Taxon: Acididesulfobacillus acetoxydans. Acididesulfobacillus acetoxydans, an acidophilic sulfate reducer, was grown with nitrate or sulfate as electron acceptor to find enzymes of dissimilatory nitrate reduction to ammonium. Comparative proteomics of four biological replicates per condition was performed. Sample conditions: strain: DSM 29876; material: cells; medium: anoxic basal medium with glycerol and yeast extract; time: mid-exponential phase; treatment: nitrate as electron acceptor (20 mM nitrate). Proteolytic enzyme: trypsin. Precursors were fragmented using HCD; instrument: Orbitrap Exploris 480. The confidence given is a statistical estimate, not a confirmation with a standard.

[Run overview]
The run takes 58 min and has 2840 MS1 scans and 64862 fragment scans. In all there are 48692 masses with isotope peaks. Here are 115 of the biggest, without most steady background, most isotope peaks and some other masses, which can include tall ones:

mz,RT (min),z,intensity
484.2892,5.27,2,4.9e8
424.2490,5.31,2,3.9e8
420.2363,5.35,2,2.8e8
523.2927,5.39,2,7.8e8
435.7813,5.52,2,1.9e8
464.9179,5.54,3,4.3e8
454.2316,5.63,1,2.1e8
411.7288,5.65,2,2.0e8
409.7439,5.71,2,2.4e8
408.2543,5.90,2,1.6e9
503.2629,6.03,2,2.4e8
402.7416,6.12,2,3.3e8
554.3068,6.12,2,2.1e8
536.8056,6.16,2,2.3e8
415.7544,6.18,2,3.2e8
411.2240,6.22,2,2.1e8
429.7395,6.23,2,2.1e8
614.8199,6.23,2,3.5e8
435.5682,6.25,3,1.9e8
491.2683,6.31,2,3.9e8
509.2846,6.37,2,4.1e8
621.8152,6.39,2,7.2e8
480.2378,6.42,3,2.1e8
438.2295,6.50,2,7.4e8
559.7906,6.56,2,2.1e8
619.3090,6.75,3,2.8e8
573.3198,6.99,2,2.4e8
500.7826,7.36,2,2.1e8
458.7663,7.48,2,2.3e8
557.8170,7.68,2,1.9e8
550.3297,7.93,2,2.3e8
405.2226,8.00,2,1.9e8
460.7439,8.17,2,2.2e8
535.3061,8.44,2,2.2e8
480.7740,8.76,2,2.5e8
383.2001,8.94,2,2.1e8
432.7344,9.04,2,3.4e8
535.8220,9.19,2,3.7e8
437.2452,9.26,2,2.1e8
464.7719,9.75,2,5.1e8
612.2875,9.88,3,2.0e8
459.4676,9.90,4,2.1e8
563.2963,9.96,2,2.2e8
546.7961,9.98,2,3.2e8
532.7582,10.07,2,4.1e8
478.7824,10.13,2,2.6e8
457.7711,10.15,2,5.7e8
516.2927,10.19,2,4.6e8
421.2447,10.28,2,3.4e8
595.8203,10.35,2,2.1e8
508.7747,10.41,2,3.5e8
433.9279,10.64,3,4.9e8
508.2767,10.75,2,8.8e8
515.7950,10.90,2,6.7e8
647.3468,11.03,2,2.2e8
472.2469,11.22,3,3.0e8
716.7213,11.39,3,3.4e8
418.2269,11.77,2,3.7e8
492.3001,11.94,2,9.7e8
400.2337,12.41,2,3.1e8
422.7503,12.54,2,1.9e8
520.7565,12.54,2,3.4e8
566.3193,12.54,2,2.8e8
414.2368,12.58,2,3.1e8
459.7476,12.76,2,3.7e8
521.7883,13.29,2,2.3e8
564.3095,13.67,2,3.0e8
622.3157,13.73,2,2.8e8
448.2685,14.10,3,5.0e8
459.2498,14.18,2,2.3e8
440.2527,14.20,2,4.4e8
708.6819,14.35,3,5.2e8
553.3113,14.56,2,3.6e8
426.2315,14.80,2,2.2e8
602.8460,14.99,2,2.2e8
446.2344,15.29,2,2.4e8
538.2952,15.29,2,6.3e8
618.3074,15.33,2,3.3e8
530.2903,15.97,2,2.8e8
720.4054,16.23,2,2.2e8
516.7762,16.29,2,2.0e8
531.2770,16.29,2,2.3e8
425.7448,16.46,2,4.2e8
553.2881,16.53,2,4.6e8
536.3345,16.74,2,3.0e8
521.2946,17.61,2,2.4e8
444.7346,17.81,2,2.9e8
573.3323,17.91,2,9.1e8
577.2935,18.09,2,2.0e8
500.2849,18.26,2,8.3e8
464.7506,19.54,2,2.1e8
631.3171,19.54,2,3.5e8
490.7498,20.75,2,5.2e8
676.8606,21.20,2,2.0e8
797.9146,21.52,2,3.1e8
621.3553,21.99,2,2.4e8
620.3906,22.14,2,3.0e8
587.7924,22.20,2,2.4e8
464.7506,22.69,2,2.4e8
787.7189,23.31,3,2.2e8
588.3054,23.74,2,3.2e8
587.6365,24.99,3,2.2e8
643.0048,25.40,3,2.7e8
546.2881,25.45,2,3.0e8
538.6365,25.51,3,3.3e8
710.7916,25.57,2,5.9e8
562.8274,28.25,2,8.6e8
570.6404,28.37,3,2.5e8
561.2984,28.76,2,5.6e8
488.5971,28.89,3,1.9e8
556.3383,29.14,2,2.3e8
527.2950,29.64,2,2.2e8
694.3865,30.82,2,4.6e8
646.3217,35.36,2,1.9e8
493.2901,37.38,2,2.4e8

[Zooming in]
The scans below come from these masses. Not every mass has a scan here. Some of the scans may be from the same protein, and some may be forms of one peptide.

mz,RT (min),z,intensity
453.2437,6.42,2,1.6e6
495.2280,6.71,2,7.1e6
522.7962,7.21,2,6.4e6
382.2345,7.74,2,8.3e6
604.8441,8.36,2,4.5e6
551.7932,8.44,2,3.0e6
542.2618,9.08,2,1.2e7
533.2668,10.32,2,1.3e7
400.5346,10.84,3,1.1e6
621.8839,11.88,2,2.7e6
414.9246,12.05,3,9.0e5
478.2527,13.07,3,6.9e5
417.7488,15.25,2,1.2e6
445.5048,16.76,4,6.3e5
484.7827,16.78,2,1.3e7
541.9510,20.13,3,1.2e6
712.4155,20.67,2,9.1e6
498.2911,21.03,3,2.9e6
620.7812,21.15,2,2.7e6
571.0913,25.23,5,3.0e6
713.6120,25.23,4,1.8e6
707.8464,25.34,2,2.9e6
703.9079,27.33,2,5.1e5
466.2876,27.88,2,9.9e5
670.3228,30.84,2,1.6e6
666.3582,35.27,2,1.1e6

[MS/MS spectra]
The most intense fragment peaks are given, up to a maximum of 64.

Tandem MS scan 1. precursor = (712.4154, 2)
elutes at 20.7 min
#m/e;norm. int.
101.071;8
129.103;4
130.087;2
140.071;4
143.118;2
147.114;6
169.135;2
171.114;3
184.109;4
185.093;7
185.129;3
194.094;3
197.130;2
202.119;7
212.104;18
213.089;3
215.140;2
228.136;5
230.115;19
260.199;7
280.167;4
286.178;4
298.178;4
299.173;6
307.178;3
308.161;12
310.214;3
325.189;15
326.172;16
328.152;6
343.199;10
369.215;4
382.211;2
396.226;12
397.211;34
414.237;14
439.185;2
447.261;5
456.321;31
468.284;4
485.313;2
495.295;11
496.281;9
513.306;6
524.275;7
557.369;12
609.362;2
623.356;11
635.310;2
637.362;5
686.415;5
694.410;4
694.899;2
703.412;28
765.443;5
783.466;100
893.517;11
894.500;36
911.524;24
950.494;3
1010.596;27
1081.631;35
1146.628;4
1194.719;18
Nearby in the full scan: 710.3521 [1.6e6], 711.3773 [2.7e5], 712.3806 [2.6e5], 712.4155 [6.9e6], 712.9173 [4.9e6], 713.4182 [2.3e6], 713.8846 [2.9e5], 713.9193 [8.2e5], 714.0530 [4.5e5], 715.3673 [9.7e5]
Top hit: QTIAVQPETPVLK
Chance of being right: 99%
Competing matches: nothing close
Peak annotations: y1 = 147.114; y2 = 260.199; y4 = 456.321; y5 = 557.369; y6 = 686.415; y7 = 783.466; y8 = 911.524; y9 = 1010.596; y10 = 1081.631; y11 = 1194.719; b2 = 230.115; b3 = 343.199; b4 = 414.237; b5 = 513.306; y1-18 = 129.103; y1-17 = 130.087; y8-18 = 893.517; y8-17 = 894.500; y8-18^2+ = 447.261; b2-18 = 212.104; b2-17 = 213.089; b3-18 = 325.189; b3-17 = 326.172; b4-18 = 396.226; b4-17 = 397.211; b5-18 = 495.295; b5-17 = 496.281; b6-18 = 623.356; b9-18 = 950.494; b11-18 = 1146.628; a1 = 101.071; a2 = 202.119; a5 = 485.313; parent-18^2+ = 703.412; AV-28 internal = 143.118; PV-28 internal = 169.135; AV internal = 171.114; IA internal = 185.129; PV internal = 197.130; TI internal = 215.140; VQ internal = 228.136; TPV-18 internal = 280.167; TIA internal = 286.178; TPV internal = 298.178; AVQ internal = 299.173; PVL internal = 310.214; PET internal = 328.152; PETPV internal = 524.275; PETPVL internal = 637.362

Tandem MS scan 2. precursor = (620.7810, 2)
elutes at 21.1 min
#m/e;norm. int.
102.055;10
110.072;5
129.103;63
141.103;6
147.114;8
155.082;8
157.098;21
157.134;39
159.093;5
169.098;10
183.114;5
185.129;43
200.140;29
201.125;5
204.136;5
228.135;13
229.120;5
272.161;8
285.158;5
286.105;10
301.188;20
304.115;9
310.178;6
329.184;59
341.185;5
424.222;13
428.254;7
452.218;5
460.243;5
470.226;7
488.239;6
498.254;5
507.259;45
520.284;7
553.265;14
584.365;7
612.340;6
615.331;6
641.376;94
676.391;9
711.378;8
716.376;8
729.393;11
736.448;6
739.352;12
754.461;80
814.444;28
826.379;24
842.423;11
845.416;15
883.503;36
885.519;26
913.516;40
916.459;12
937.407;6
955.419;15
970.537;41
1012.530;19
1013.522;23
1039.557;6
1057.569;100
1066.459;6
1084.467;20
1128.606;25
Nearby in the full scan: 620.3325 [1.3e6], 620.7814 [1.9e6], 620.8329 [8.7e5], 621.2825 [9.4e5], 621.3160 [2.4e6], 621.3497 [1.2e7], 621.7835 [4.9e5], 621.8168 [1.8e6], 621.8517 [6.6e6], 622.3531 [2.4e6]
Top hit: GVEESWENYK
Chance of being right: 99%
Competing matches: nothing close
Peak annotations: y1 = 147.114; y2 = 310.178; y3 = 424.222; y4 = 553.265; y5 = 739.352; y6 = 826.379; y7 = 955.419; y8 = 1084.467; b2 = 157.098; y7-18 = 937.407; y8-18 = 1066.459; a2 = 129.103; imm E = 102.055; imm W = 159.093
Another precursor seems to contribute: LASSELGRVPGGV/2 at m/z 621.35, with b2 = 185.129; b3 = 272.161; y4 = 329.184; y5 = 428.254; b5 = 488.239; y7 = 641.376; y8 = 754.461; b8 = 814.444; y9 = 883.503; b9 = 913.516; y10 = 970.537; y11 = 1057.569; y12 = 1128.606

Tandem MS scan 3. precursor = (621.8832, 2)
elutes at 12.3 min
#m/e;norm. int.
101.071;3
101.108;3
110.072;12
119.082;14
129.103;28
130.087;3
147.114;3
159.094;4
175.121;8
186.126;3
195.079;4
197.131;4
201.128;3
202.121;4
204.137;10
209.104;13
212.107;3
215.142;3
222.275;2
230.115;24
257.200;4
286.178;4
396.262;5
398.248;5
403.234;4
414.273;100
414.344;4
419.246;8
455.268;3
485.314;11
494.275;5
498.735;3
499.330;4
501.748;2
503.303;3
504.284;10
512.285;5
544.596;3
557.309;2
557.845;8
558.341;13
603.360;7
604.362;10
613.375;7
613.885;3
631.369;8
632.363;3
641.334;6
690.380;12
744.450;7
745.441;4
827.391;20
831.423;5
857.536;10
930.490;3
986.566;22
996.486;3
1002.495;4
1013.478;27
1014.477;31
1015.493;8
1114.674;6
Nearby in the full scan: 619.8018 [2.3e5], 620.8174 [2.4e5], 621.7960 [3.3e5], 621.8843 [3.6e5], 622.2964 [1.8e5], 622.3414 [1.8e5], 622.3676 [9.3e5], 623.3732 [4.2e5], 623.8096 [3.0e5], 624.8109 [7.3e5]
Top hit: KKELLQSLQR
Chance of being right: 90%
Competing matches: nothing close
Peak annotations: y1 = 175.121; y4 = 503.303; y5 = 631.369; y6 = 744.450; y7 = 857.536; y8 = 986.566; y9 = 1114.674; y9^2+ = 557.845; b2 = 257.200; b4 = 499.330; a1 = 101.108; parent-17^2+ = 613.375; imm Q = 101.071

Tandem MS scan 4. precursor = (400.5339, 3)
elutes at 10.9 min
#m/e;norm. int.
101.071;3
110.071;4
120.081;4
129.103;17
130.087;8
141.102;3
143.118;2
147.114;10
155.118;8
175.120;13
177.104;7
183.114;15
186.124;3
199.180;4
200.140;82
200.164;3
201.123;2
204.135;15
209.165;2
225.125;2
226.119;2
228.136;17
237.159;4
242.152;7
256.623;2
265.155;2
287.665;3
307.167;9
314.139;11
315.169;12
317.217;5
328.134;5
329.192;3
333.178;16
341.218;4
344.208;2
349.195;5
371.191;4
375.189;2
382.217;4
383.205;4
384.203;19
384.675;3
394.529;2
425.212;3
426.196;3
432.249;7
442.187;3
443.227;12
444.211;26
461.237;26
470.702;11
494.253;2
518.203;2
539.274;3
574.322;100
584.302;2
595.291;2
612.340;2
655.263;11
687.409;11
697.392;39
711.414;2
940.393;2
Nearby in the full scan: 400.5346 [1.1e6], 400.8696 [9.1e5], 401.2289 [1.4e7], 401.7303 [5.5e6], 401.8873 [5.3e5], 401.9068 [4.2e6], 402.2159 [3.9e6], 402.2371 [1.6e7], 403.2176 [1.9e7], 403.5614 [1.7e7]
Top hit: DMRDHLN[+0.9840]GIK
Chance of being right: 80%
Competing matches: nothing close
Peak annotations: y1 = 147.114; y3 = 317.217; y4 = 432.249; b4 = 518.203; b5 = 655.263; b5^2+ = 328.134; b6^2+ = 384.675; b7^2+ = 442.187; b8 = 940.393; b8^2+ = 470.702; y1-18 = 129.103; y1-17 = 130.087; y6-17^2+ = 333.178; parent-18^3+ = 394.529; imm H = 110.071

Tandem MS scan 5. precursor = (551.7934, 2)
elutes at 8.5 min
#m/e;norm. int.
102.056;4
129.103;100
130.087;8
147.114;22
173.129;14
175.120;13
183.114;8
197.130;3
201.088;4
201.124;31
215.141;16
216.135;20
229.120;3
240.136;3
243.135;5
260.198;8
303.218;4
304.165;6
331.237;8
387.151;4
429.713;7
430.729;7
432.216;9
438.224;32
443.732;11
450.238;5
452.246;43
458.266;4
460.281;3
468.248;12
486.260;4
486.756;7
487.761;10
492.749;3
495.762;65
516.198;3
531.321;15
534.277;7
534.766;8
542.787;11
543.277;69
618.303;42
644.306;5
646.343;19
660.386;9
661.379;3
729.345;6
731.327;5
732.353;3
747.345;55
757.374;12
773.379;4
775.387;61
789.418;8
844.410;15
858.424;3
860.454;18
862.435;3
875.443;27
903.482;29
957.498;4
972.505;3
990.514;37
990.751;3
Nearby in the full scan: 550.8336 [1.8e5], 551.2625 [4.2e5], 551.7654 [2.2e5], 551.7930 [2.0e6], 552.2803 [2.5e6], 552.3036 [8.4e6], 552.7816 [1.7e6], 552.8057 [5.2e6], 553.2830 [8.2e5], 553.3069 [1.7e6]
Top hit: ELAEEVERK
Chance of being right: 98%
Competing matches: nothing close
Peak annotations: y1 = 147.114; y2 = 303.218; y4 = 531.321; y6 = 789.418; y7 = 860.454; y7^2+ = 430.729; b2 = 243.135; y1-18 = 129.103; y1-17 = 130.087; a1 = 102.056; a2 = 215.141; parent-18^2+ = 542.787; parent-17^2+ = 543.277
Another precursor seems to contribute: EVKEWQER/2 at m/z 552.28, with y1 = 175.120; b2 = 229.120; y2 = 304.165; b4 = 486.260; y4 = 618.303; y5 = 747.345; y6 = 875.443

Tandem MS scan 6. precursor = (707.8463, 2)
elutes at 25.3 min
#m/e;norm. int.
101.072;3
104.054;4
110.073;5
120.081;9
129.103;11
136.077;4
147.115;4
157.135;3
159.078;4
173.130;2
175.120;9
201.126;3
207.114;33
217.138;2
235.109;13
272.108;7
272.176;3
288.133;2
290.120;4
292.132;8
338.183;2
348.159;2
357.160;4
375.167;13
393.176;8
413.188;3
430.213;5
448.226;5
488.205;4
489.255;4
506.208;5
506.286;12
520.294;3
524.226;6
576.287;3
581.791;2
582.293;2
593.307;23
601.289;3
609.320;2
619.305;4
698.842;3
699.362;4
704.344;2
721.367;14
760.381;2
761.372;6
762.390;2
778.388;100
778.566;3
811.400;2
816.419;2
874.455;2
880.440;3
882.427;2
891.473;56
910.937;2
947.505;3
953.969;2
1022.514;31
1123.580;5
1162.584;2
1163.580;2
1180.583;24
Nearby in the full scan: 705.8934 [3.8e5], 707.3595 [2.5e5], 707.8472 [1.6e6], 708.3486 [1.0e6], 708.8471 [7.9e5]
Top hit: SFGTMLGQSPAYR
Chance of being right: 99%
Competing matches: nothing close
Peak annotations: y1 = 175.120; y2 = 338.183; y5 = 593.307; y6 = 721.367; y7 = 778.388; y8 = 891.473; y9 = 1022.514; y11 = 1180.583; b2 = 235.109; b3 = 292.132; b4 = 393.176; y6-17 = 704.344; y7-18 = 760.381; y11-18 = 1162.584; y11-18^2+ = 581.791; b4-18 = 375.167; b5-18 = 506.208; a2 = 207.114; parent-18^2+ = 698.842; GT internal = 159.078; GTM-18 internal = 272.108; GTM internal = 290.120; MLGQ internal = 430.213; imm Q = 101.072; imm M = 104.054; imm F = 120.081; imm Y = 136.077; y11-18^2+ iso1 = 582.293; y11-18 iso1 = 1163.580

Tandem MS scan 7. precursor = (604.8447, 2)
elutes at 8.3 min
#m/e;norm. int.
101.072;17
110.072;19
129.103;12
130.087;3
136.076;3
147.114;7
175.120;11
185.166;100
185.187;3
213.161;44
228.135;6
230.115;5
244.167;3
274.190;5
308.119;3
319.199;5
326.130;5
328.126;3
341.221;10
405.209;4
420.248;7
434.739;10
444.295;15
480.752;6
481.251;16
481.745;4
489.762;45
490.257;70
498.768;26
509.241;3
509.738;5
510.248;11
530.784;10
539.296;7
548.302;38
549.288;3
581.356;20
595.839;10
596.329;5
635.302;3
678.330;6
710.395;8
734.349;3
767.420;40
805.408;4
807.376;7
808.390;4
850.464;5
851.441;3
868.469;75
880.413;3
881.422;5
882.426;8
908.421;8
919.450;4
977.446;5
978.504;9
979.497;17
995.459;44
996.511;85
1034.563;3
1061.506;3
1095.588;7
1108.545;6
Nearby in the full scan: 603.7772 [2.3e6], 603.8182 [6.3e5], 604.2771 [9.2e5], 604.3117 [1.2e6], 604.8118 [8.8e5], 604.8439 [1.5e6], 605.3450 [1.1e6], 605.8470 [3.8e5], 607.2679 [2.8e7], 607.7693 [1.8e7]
Top hit: IVQTGEHGIVR
Chance of being right: 99%
Competing matches: nothing close
Peak annotations: y1 = 175.120; y2 = 274.190; y4 = 444.295; y5 = 581.356; y6 = 710.395; y7 = 767.420; y8 = 868.469; y8^2+ = 434.739; y9^2+ = 498.768; y10 = 1095.588; y10^2+ = 548.302; b2 = 213.161; b3 = 341.221; b10 = 1034.563; y8-18 = 850.464; y8-17 = 851.441; y9-17 = 979.497; y9-18^2+ = 489.762; y9-17^2+ = 490.257; y10-18^2+ = 539.296; a2 = 185.166; parent-18^2+ = 595.839; parent-17^2+ = 596.329; VQ internal = 228.135; QT internal = 230.115; imm Q = 101.072; imm H = 110.072

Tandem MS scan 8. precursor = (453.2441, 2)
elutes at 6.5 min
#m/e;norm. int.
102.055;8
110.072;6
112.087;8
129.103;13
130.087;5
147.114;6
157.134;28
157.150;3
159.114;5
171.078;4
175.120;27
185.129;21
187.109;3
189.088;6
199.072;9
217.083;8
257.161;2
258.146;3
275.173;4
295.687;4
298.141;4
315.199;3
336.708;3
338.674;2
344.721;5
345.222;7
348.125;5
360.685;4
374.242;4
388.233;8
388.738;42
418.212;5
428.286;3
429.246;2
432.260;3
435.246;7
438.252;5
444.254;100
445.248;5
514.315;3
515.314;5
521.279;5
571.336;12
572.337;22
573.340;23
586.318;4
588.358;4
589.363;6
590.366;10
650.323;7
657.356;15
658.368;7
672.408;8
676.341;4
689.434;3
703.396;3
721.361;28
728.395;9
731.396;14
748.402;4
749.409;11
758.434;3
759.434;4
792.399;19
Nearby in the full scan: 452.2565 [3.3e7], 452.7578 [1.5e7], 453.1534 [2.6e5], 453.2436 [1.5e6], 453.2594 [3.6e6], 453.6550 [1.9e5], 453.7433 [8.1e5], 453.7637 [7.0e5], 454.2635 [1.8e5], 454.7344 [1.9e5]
Top hit: LAAEM[+15.9949]VQK
Chance of being right: 99%
Competing matches: nothing close
Peak annotations: y1 = 147.114; y2 = 275.173; y3 = 374.242; y4 = 521.279; y5 = 650.323; y6 = 721.361; y7 = 792.399; b2 = 185.129; y1-18 = 129.103; y1-17 = 130.087; y2-18 = 257.161; y2-17 = 258.146; y7-64 = 728.395; a2 = 157.134; AEM[+15.9949] internal = 348.125; imm E = 102.055

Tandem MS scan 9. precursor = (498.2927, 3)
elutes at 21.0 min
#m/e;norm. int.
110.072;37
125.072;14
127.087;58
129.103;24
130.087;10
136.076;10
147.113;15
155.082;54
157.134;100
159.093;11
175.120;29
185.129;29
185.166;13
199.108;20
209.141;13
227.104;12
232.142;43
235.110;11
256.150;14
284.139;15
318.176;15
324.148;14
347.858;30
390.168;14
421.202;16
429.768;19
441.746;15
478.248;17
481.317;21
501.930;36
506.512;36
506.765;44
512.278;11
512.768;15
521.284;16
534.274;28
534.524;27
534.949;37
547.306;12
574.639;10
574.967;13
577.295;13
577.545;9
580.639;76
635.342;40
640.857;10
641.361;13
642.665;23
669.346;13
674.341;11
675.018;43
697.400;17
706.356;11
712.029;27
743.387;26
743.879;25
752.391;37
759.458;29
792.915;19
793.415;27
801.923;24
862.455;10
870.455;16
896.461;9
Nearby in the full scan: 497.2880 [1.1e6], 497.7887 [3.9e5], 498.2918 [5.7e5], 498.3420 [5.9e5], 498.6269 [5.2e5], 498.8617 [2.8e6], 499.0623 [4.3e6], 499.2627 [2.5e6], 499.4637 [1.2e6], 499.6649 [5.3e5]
Top hit: VLDRFKVPYEVK
Chance of being right: 90%
Competing matches: nothing close
Peak annotations: y1 = 147.113; y5 = 635.342; y5^2+ = 318.176; y10^2+ = 640.857; y11^2+ = 697.400; b6 = 759.458; b7^2+ = 429.768; y1-18 = 129.103; y1-17 = 130.087; a2 = 185.166; imm Y = 136.076; y10^2+ iso1 = 641.361

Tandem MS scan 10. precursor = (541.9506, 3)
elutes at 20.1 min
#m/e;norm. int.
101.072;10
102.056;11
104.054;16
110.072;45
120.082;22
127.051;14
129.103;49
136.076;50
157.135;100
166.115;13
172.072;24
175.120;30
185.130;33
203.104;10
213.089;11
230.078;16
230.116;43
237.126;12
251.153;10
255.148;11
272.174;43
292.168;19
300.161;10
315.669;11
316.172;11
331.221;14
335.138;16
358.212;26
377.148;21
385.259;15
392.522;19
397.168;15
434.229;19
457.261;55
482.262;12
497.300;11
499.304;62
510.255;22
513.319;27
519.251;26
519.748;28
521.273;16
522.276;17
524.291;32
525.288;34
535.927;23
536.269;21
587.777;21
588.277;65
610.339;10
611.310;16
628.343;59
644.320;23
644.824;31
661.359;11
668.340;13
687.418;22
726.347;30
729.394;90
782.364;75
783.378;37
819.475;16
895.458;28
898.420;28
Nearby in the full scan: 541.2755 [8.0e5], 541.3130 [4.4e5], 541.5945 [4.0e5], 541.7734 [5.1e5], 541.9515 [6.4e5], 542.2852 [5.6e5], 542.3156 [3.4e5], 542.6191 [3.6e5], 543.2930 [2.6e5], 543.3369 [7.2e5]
Top hit: GMAHITGGGLTENIPR
Chance of being right: 99%
Competing matches: nothing close
Peak annotations: y1 = 175.120; y2 = 272.174; y3 = 385.259; y4 = 499.304; y5 = 628.343; y6 = 729.394; b4 = 397.168; b5 = 510.255; b9 = 782.364; b10 = 895.458; y2-17 = 255.148; y5-18 = 610.339; y5-17 = 611.310; parent-17^3+ = 536.269; GGG internal = 172.072; imm E = 102.056; imm M = 104.054; imm H = 110.072

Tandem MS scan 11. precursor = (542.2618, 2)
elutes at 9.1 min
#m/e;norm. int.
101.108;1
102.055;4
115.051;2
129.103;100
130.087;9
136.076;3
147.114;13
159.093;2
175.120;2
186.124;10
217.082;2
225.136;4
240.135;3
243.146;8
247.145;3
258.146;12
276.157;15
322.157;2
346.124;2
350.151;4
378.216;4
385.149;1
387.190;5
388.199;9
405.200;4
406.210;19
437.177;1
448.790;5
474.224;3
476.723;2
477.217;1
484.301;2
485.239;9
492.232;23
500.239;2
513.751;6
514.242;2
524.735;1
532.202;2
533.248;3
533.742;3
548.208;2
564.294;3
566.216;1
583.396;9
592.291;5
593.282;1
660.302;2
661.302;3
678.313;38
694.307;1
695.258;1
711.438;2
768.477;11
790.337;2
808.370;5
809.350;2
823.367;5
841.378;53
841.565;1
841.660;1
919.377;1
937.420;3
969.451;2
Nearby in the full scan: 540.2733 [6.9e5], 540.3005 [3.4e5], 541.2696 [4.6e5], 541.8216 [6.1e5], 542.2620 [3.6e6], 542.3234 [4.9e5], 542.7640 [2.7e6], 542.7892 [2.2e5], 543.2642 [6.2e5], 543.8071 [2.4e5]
Top hit: GGKYWSEEK
Chance of being right: 99%
Competing matches: nothing close
Peak annotations: y1 = 147.114; y2 = 276.157; y3 = 405.200; y4 = 492.232; y5 = 678.313; y6 = 841.378; y7^2+ = 485.239; y8^2+ = 513.751; b2 = 115.051; b3 = 243.146; b4 = 406.210; b5 = 592.291; b7 = 808.370; y1-18 = 129.103; y1-17 = 130.087; y2-18 = 258.146; y3-18 = 387.190; y4-18 = 474.224; y5-18 = 660.302; y6-18 = 823.367; y7-17^2+ = 476.723; b3-18 = 225.136; b4-18 = 388.199; a4 = 378.216; a5 = 564.294; GK internal = 186.124; SE internal = 217.082; YW-28 internal = 322.157; SEE internal = 346.124; YW internal = 350.151; imm K = 101.108; imm E = 102.055; imm Y = 136.076; imm W = 159.093

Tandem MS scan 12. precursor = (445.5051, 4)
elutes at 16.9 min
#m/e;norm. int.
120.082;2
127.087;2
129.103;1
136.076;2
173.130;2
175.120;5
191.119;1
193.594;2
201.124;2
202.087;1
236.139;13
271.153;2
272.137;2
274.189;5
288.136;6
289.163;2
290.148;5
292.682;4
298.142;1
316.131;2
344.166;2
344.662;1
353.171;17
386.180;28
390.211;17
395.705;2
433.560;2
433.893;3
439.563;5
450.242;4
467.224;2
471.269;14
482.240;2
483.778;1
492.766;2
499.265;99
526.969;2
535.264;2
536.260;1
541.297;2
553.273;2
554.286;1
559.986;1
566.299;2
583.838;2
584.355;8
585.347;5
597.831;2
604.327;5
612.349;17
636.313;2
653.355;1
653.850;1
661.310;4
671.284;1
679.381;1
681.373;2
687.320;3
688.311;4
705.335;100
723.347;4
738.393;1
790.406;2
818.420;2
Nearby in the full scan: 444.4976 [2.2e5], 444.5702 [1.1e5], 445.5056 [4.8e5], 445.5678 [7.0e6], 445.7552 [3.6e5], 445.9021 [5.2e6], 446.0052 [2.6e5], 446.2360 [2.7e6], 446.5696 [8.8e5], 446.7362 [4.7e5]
Top hit: TVDRIGGREPIPVDVR
Chance of being right: 90%
Competing matches: nothing close
Peak annotations: y1 = 175.120; y2 = 274.189; y14^3+ = 526.969; y15^3+ = 559.986; b2 = 201.124; b5 = 585.347; b9^2+ = 492.766; b10^2+ = 541.297; b11^2+ = 597.831; b3-18 = 298.142; b7-18 = 681.373; a2 = 173.130

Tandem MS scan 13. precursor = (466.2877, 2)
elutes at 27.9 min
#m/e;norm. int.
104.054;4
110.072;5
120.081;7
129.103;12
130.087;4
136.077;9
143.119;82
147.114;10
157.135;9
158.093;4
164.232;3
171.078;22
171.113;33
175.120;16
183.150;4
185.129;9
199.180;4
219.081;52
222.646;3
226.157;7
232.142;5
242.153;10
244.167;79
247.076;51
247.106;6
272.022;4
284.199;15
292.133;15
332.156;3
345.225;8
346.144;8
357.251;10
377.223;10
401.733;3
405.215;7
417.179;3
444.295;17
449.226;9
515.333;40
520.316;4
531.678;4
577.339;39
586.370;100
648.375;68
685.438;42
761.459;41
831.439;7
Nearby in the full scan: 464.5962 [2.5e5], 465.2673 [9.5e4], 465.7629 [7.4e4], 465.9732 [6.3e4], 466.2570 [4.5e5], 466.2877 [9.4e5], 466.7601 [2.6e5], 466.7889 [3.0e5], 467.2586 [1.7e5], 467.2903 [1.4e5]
Top hit: GLLAGYLPK
Chance of being right: 99%
Competing matches: nothing close
Peak annotations: y1 = 147.114; y2 = 244.167; y3 = 357.251; y4 = 520.316; y5 = 577.339; y6 = 648.375; y7 = 761.459; b2 = 171.113; b3 = 284.199; y1-18 = 129.103; y1-17 = 130.087; y2-18 = 226.157; a2 = 143.119; LA-28 internal = 157.135; LA internal = 185.129; LAG internal = 242.153; AGY internal = 292.133; LAGY internal = 405.215; imm Y = 136.077
Another precursor seems to contribute: DMVAAVLGR/2 at m/z 466.26, with y1 = 175.120; y2 = 232.142; b2 = 247.076; y3 = 345.225; b3 = 346.144; y4 = 444.295; y5 = 515.333; y6 = 586.370; y7 = 685.438

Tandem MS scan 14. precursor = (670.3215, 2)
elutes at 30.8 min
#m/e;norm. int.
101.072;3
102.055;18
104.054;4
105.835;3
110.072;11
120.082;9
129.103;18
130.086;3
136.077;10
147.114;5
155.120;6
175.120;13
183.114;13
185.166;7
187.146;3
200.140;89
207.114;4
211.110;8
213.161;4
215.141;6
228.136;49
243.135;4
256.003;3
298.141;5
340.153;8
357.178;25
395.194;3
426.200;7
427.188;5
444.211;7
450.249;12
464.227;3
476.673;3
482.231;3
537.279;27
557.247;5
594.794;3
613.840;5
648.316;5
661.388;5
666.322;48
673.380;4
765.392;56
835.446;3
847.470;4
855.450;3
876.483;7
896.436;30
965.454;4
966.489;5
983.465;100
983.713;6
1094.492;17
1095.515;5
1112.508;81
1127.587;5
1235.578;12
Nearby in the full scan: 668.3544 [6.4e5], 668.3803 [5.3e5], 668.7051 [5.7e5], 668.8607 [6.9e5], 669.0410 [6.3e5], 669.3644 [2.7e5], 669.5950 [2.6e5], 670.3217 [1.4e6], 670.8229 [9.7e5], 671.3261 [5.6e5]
Top hit: NLESMVESGAFR
Chance of being right: 99%
Competing matches: nothing close
Peak annotations: y1 = 175.120; y4 = 450.249; y5 = 537.279; y6 = 666.322; y7 = 765.392; y8 = 896.436; y9 = 983.465; y10 = 1112.508; b2 = 228.136; b3 = 357.178; b4 = 444.211; y6-18 = 648.316; y9-18 = 965.454; y10-18 = 1094.492; b2-17 = 211.110; b3-17 = 340.153; b4-18 = 426.200; b4-17 = 427.188; b5-18 = 557.247; a2 = 200.140; LE-28 internal = 215.141; LE internal = 243.135; imm E = 102.055; imm M = 104.054; imm F = 120.082

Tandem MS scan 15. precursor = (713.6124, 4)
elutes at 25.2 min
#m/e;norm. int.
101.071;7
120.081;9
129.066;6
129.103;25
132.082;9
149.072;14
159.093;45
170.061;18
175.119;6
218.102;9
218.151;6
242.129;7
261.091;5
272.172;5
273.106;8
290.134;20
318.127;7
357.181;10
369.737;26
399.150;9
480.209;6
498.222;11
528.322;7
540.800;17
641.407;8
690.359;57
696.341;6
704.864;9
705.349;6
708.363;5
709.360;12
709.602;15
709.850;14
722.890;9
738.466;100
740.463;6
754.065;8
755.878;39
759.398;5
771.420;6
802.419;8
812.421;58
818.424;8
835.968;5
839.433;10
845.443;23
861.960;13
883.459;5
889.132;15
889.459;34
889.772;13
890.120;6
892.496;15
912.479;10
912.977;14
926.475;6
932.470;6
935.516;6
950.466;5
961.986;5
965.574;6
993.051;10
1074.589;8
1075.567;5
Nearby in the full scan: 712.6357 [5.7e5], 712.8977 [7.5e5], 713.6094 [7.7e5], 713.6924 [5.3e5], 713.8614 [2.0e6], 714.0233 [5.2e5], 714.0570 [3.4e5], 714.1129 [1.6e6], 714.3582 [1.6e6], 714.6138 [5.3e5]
Top hit: WMEEQYDSLKEGKFDQVPLQKPR
Chance of being right: 99%
Competing matches: nothing close
Peak annotations: y1 = 175.119; y2 = 272.172; y4 = 528.322; y5 = 641.407; y6 = 738.466; y6^2+ = 369.737; y8 = 965.574; y13^2+ = 771.420; y16^2+ = 935.516; y17^2+ = 993.051; y18^2+ = 1074.589; y19^3+ = 759.398; y20^3+ = 802.419; y21^3+ = 845.443; y22^3+ = 889.132; b2 = 318.127; a2 = 290.134; parent-17^4+ = 709.360; imm Q = 101.071; imm F = 120.081; imm W = 159.093; y22^3+ iso1 = 889.459

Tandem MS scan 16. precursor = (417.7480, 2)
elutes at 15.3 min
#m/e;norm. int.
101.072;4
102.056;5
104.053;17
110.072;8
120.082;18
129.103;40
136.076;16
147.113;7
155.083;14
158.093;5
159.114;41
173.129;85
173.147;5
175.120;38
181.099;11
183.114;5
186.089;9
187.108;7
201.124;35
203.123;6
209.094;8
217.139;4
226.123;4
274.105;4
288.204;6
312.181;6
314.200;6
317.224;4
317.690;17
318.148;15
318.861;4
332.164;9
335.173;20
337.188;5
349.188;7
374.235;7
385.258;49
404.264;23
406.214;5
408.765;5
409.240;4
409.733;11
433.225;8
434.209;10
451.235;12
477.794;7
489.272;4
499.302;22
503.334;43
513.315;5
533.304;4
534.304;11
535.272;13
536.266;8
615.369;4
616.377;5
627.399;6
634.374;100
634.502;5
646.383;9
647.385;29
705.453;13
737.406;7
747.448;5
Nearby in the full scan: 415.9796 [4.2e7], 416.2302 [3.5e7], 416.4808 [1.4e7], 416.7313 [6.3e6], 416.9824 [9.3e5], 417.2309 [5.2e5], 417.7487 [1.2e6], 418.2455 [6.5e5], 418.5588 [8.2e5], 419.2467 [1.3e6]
Top hit: SLMVTKR
Chance of being right: 98%
Competing matches: nothing close
Peak annotations: y1 = 175.120; y3 = 404.264; y4 = 503.334; y5 = 634.374; y5^2+ = 317.690; y6 = 747.448; y6^2+ = 374.235; b2 = 201.124; b3 = 332.164; y1-17 = 158.093; b2-18 = 183.114; a2 = 173.129; parent-17^2+ = 409.240; imm M = 104.053

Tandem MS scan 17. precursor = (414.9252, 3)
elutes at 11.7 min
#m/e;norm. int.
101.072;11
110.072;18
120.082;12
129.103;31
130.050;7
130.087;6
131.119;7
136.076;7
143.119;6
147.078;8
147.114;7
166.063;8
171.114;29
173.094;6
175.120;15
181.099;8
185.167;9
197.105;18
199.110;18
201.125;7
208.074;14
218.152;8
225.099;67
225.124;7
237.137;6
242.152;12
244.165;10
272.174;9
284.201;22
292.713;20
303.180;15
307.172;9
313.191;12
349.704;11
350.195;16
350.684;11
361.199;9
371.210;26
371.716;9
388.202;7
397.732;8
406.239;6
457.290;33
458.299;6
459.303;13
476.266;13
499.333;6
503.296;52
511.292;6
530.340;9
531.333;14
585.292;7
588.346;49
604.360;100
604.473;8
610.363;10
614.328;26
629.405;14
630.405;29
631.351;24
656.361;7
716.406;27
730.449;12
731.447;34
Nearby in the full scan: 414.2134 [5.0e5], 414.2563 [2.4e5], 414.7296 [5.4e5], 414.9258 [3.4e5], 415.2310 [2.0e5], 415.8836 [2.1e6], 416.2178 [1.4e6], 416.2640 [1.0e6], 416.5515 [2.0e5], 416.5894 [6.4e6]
The same neutral mass as scan 3, in a different charge state. Shared peaks include scan 3's b4, y1 and y4.
Top hit: KKELLQSLQR
Chance of being right: 99%
Competing matches: nothing close
Peak annotations: y1 = 175.120; y2 = 303.180; y4 = 503.296; y5 = 631.351; b2^2+ = 129.103; b4 = 499.333; y5-17 = 614.328; y5-18^2+ = 307.172; imm Q = 101.072

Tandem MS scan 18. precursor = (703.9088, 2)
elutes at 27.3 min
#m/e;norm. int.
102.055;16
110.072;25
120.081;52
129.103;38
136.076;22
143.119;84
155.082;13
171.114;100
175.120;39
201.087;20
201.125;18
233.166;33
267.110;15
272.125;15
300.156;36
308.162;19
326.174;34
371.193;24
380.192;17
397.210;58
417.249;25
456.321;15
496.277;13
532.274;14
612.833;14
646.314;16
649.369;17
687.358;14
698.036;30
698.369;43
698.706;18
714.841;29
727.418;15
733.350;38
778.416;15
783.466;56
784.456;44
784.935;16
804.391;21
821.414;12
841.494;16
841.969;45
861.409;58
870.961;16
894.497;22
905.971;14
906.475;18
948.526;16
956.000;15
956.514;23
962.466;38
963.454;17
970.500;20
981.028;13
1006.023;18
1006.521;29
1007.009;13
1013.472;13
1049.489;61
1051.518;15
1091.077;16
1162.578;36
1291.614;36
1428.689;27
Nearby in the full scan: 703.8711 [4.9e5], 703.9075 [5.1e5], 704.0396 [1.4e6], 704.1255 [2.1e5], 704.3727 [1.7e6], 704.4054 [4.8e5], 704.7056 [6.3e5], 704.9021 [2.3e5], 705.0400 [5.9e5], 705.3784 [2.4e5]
Top hit: [-17.0265]-QTIAVQPETPVLK
Chance of being right: 90%
Competing matches: nothing close
Peak annotations: y4 = 456.321; y7 = 783.466; b3 = 326.174; b4 = 397.210; b5 = 496.277; y1-18 = 129.103; y8-17 = 894.497; b3-18 = 308.162; imm E = 102.055
Another precursor seems to contribute: VAEAVVLHEISTGASNDLER/3 at m/z 704.04, with b2 = 171.114; y1 = 175.120; b3 = 300.156; b4 = 371.193; y3 = 417.249; y4 = 532.274; y6 = 733.350; y7 = 804.391; y8 = 861.409; b9 = 948.526; y9 = 962.466; y10 = 1049.489; y11 = 1162.578; y12 = 1291.614

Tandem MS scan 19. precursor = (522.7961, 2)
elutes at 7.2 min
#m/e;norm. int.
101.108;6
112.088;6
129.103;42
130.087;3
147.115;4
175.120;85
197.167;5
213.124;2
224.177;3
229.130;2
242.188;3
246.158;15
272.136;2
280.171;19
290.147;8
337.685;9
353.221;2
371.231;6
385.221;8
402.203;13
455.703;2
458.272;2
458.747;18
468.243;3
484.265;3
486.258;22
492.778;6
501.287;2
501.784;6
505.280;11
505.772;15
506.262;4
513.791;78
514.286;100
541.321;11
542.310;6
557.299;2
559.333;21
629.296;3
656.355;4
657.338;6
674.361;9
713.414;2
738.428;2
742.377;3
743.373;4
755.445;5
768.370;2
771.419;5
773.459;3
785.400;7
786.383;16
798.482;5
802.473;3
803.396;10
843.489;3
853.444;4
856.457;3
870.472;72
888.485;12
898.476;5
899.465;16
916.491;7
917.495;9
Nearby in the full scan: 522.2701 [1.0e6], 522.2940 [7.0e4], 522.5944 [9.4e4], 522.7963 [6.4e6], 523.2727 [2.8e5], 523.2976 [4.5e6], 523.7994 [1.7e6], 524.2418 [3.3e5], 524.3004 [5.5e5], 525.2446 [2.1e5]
Top hit: KLEDLRDR
Chance of being right: 99%
Competing matches: nothing close
Peak annotations: y1 = 175.120; y2 = 290.147; y4 = 559.333; y4^2+ = 280.171; y5 = 674.361; y5^2+ = 337.685; y6 = 803.396; y6^2+ = 402.203; y7 = 916.491; y7^2+ = 458.747; b2 = 242.188; b3 = 371.231; b4 = 486.258; b6 = 755.445; b7 = 870.472; y2-18 = 272.136; y4-18 = 541.321; y4-17 = 542.310; y5-18 = 656.355; y5-17 = 657.338; y6-18 = 785.400; y6-17 = 786.383; y7-18 = 898.476; y7-17 = 899.465; b2-18 = 224.177; b3-18 = 353.221; b4-18 = 468.243; b6-17 = 738.428; b7-17 = 853.444; a1 = 101.108; parent-18^2+ = 513.791; parent-17^2+ = 514.286; DLR internal = 385.221; imm R-17 = 112.088

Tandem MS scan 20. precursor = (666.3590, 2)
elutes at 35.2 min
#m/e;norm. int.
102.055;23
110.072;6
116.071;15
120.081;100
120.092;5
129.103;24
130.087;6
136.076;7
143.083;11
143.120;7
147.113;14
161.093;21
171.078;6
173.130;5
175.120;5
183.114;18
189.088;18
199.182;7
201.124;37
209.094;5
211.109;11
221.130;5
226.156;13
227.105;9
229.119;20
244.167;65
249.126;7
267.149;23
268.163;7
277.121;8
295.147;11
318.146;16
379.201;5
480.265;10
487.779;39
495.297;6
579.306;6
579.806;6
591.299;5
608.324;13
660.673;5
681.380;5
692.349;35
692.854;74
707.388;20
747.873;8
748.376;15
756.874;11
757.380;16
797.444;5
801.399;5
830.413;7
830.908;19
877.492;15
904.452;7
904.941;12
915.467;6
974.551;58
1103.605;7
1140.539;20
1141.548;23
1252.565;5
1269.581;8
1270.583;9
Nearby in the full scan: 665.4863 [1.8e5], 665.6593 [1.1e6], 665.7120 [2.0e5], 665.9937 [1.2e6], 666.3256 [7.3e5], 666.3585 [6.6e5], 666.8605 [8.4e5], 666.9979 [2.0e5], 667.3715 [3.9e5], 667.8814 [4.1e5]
Top hit: EVEPGLVQWFK
Chance of being right: 99%
Competing matches: nothing close
Peak annotations: y1 = 147.113; y3 = 480.265; y4 = 608.324; y5 = 707.388; y7 = 877.492; y8 = 974.551; y8^2+ = 487.779; y9 = 1103.605; b2 = 229.119; y1-18 = 129.103; y1-17 = 130.087; y4-17 = 591.299; b2-18 = 211.109; a1 = 102.055; a2 = 201.124; PGLVQ internal = 495.297; imm F = 120.081

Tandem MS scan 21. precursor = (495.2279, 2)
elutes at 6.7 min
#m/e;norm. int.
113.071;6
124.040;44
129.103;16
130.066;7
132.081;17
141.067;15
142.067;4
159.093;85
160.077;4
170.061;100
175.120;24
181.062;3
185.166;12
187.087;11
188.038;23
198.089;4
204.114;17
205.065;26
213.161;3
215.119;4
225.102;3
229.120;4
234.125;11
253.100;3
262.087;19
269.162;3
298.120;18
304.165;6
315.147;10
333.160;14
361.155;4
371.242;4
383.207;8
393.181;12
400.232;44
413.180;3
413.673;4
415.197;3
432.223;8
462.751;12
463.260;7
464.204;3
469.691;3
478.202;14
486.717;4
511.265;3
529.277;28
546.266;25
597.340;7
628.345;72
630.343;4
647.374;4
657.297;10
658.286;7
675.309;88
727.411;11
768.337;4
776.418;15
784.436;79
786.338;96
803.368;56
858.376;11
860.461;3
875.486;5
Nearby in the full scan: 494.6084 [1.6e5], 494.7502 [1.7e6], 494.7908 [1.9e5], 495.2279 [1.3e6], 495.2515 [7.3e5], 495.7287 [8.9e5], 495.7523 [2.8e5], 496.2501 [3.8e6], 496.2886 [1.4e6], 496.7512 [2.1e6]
Top hit: WQENQER
Chance of being right: 99%
Competing matches: nothing close
Peak annotations: y1 = 175.120; y2 = 304.165; y3 = 432.223; y4 = 546.266; y5 = 675.309; y6 = 803.368; b2 = 315.147; y3-17 = 415.197; y5-18 = 657.297; y5-17 = 658.286; y6-17 = 786.338; y6-18^2+ = 393.181; b2-17 = 298.120; parent-17^2+ = 486.717; imm W = 159.093
Another precursor seems to contribute: GM[+15.9949]GVVEPQR/2 at m/z 494.75, with b2 = 205.065; b3 = 262.087; b4 = 361.155; y3 = 400.232; y4 = 529.277; y5 = 628.345; y6 = 727.411; y7 = 784.436

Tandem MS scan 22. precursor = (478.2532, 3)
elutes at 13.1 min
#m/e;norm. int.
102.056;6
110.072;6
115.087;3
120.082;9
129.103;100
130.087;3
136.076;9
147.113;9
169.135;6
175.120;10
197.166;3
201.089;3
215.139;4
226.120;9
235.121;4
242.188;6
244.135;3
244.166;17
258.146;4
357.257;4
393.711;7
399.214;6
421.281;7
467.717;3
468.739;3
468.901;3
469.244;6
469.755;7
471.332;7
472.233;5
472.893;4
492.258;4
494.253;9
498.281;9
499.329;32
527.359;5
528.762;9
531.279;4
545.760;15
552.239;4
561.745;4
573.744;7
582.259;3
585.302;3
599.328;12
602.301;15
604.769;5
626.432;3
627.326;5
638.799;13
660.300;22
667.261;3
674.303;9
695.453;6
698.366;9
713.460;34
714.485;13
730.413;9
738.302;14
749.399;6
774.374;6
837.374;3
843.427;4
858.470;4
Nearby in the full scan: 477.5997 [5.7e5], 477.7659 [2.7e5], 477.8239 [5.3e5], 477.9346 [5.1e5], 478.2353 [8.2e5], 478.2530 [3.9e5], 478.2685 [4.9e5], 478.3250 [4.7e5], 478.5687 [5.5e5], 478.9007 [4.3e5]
Top hit: KISGIPVADEEM[+15.9949]K
Chance of being right: 90%
Competing matches: nothing close
Peak annotations: y1 = 147.113; y4 = 552.239; y5 = 667.261; y6 = 738.302; y7 = 837.374; y8^2+ = 467.717; b2 = 242.188; b5 = 499.329; b7 = 695.453; y1-18 = 129.103; y1-17 = 130.087; y6-64 = 674.303; a5 = 471.332; imm E = 102.056

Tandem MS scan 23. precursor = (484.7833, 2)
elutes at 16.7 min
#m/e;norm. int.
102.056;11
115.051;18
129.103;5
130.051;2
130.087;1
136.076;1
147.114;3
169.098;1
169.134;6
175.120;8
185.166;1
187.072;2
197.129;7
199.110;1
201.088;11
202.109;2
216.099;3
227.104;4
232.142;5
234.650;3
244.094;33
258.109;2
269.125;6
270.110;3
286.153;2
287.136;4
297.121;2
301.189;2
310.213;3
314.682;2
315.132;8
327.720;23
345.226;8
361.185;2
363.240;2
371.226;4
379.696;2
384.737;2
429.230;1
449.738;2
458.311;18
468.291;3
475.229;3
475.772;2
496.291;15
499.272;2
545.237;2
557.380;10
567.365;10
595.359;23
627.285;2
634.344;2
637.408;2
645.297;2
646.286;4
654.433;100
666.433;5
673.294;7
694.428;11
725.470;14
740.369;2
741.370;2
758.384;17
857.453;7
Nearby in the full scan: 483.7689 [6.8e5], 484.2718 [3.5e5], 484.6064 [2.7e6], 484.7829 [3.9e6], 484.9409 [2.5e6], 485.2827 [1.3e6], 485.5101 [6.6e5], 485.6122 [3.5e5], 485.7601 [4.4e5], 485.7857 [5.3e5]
Top hit: GGEAPVILGR
Chance of being right: 99%
Competing matches: nothing close
Peak annotations: y1 = 175.120; y2 = 232.142; y3 = 345.226; y4 = 458.311; y5 = 557.380; y6 = 654.433; y6^2+ = 327.720; y7 = 725.470; y7^2+ = 363.240; b2 = 115.051; b3 = 244.094; b4 = 315.132; y6-17 = 637.408; b4-18 = 297.121; a3 = 216.099; a4 = 287.136; parent-18^2+ = 475.772; AP internal = 169.098; PV-28 internal = 169.134; GE internal = 187.072; PV internal = 197.129; EA internal = 201.088; GEA internal = 258.109; PVI internal = 310.213; imm E = 102.056

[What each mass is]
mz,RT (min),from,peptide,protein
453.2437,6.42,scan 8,LAAEM[+15.9949]VQK,CRISPR-associated protein APE2256 (A0A8S0WQR9)
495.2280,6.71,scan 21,WQENQER,CRISPR-associated protein APE2256 (A0A8S0WQR9)
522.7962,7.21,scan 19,KLEDLRDR,CRISPR-associated protein APE2256 (A0A8S0WQR9)
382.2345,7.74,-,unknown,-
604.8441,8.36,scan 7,IVQTGEHGIVR,RNA polymerase sigma factor 54 interaction domain protein (A0A8S0Y1P5)
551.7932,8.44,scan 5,ELAEEVERK,purE
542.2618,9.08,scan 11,GGKYWSEEK,CRISPR-associated protein APE2256 (A0A8S0WQR9)
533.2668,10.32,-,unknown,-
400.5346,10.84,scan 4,DMRDHLN[+0.9840]GIK (uncertain),"CRISPR-associated protein APE2256 (A0A8S0WQR9), if the peptide is right"
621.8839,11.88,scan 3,KKELLQSLQR,CRISPR-associated protein APE2256 (A0A8S0WQR9)
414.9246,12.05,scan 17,KKELLQSLQR,CRISPR-associated protein APE2256 (A0A8S0WQR9)
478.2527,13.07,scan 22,KISGIPVADEEM[+15.9949]K,CBS domain (A0A8S0W586)
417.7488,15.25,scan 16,SLMVTKR,CBS domain (A0A8S0W586)
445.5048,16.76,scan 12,TVDRIGGREPIPVDVR,RNA polymerase sigma factor 54 interaction domain protein (A0A8S0Y1P5)
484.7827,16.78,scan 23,GGEAPVILGR,purM
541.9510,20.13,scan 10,GMAHITGGGLTENIPR,purM
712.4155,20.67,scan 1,QTIAVQPETPVLK,CBS domain (A0A8S0W586)
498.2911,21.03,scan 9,VLDRFKVPYEVK,purE
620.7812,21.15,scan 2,GVEESWENYK,CRISPR-associated protein APE2256 (A0A8S0WQR9)
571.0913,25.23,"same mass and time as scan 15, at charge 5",WMEEQYDSLKEGKFDQVPLQKPR,CRISPR-associated protein APE2256 (A0A8S0WQR9)
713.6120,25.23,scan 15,WMEEQYDSLKEGKFDQVPLQKPR,CRISPR-associated protein APE2256 (A0A8S0WQR9)
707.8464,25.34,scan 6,SFGTMLGQSPAYR,RNA polymerase sigma factor 54 interaction domain protein (A0A8S0Y1P5)
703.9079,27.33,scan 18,[-17.0265]-QTIAVQPETPVLK,CBS domain (A0A8S0W586)
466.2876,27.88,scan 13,GLLAGYLPK,RNA polymerase sigma factor 54 interaction domain protein (A0A8S0Y1P5)
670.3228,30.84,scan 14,NLESMVESGAFR,RNA polymerase sigma factor 54 interaction domain protein (A0A8S0Y1P5)
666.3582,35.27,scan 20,EVEPGLVQWFK,RNA polymerase sigma factor 54 interaction domain protein (A0A8S0Y1P5)

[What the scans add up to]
- Scans 1, 16, 18 and 22: 3 peptides of CBS domain (DEACI_0209, A0A8S0W586). These scans cover residues 31-43, 96-108 and 111-117 of its 151 residues.
- Scans 2, 3, 8, 11, 15, 17, 19 and 21: 7 peptides of CRISPR-associated protein APE2256 (DEACI_0431, A0A8S0WQR9). These scans cover residues 38-44, 94-101, 222-231, 279-287, 290-299, 303-310 and 371-393 of its 394 residues. Scan 4 may belong here too.
- Scans 5 and 9: 2 peptides of N5-carboxyaminoimidazole ribonucleotide mutase (purE, A0A8S0XWE4). These scans cover residues 26-37 and 149-157 of its 174 residues.
- Scans 6, 7, 12, 13, 14 and 20: 6 peptides of RNA polymerase sigma factor 54 interaction domain protein (DEACI_0392, A0A8S0Y1P5). These scans cover residues 65-75, 172-184, 297-312, 320-331, 376-386 and 451-459 of its 490 residues.
- Scans 10 and 23: 2 peptides of Phosphoribosylformylglycinamidine cyclo-ligase (purM, A0A8S0WXI0). These scans cover residues 240-255 and 319-328 of its 338 residues.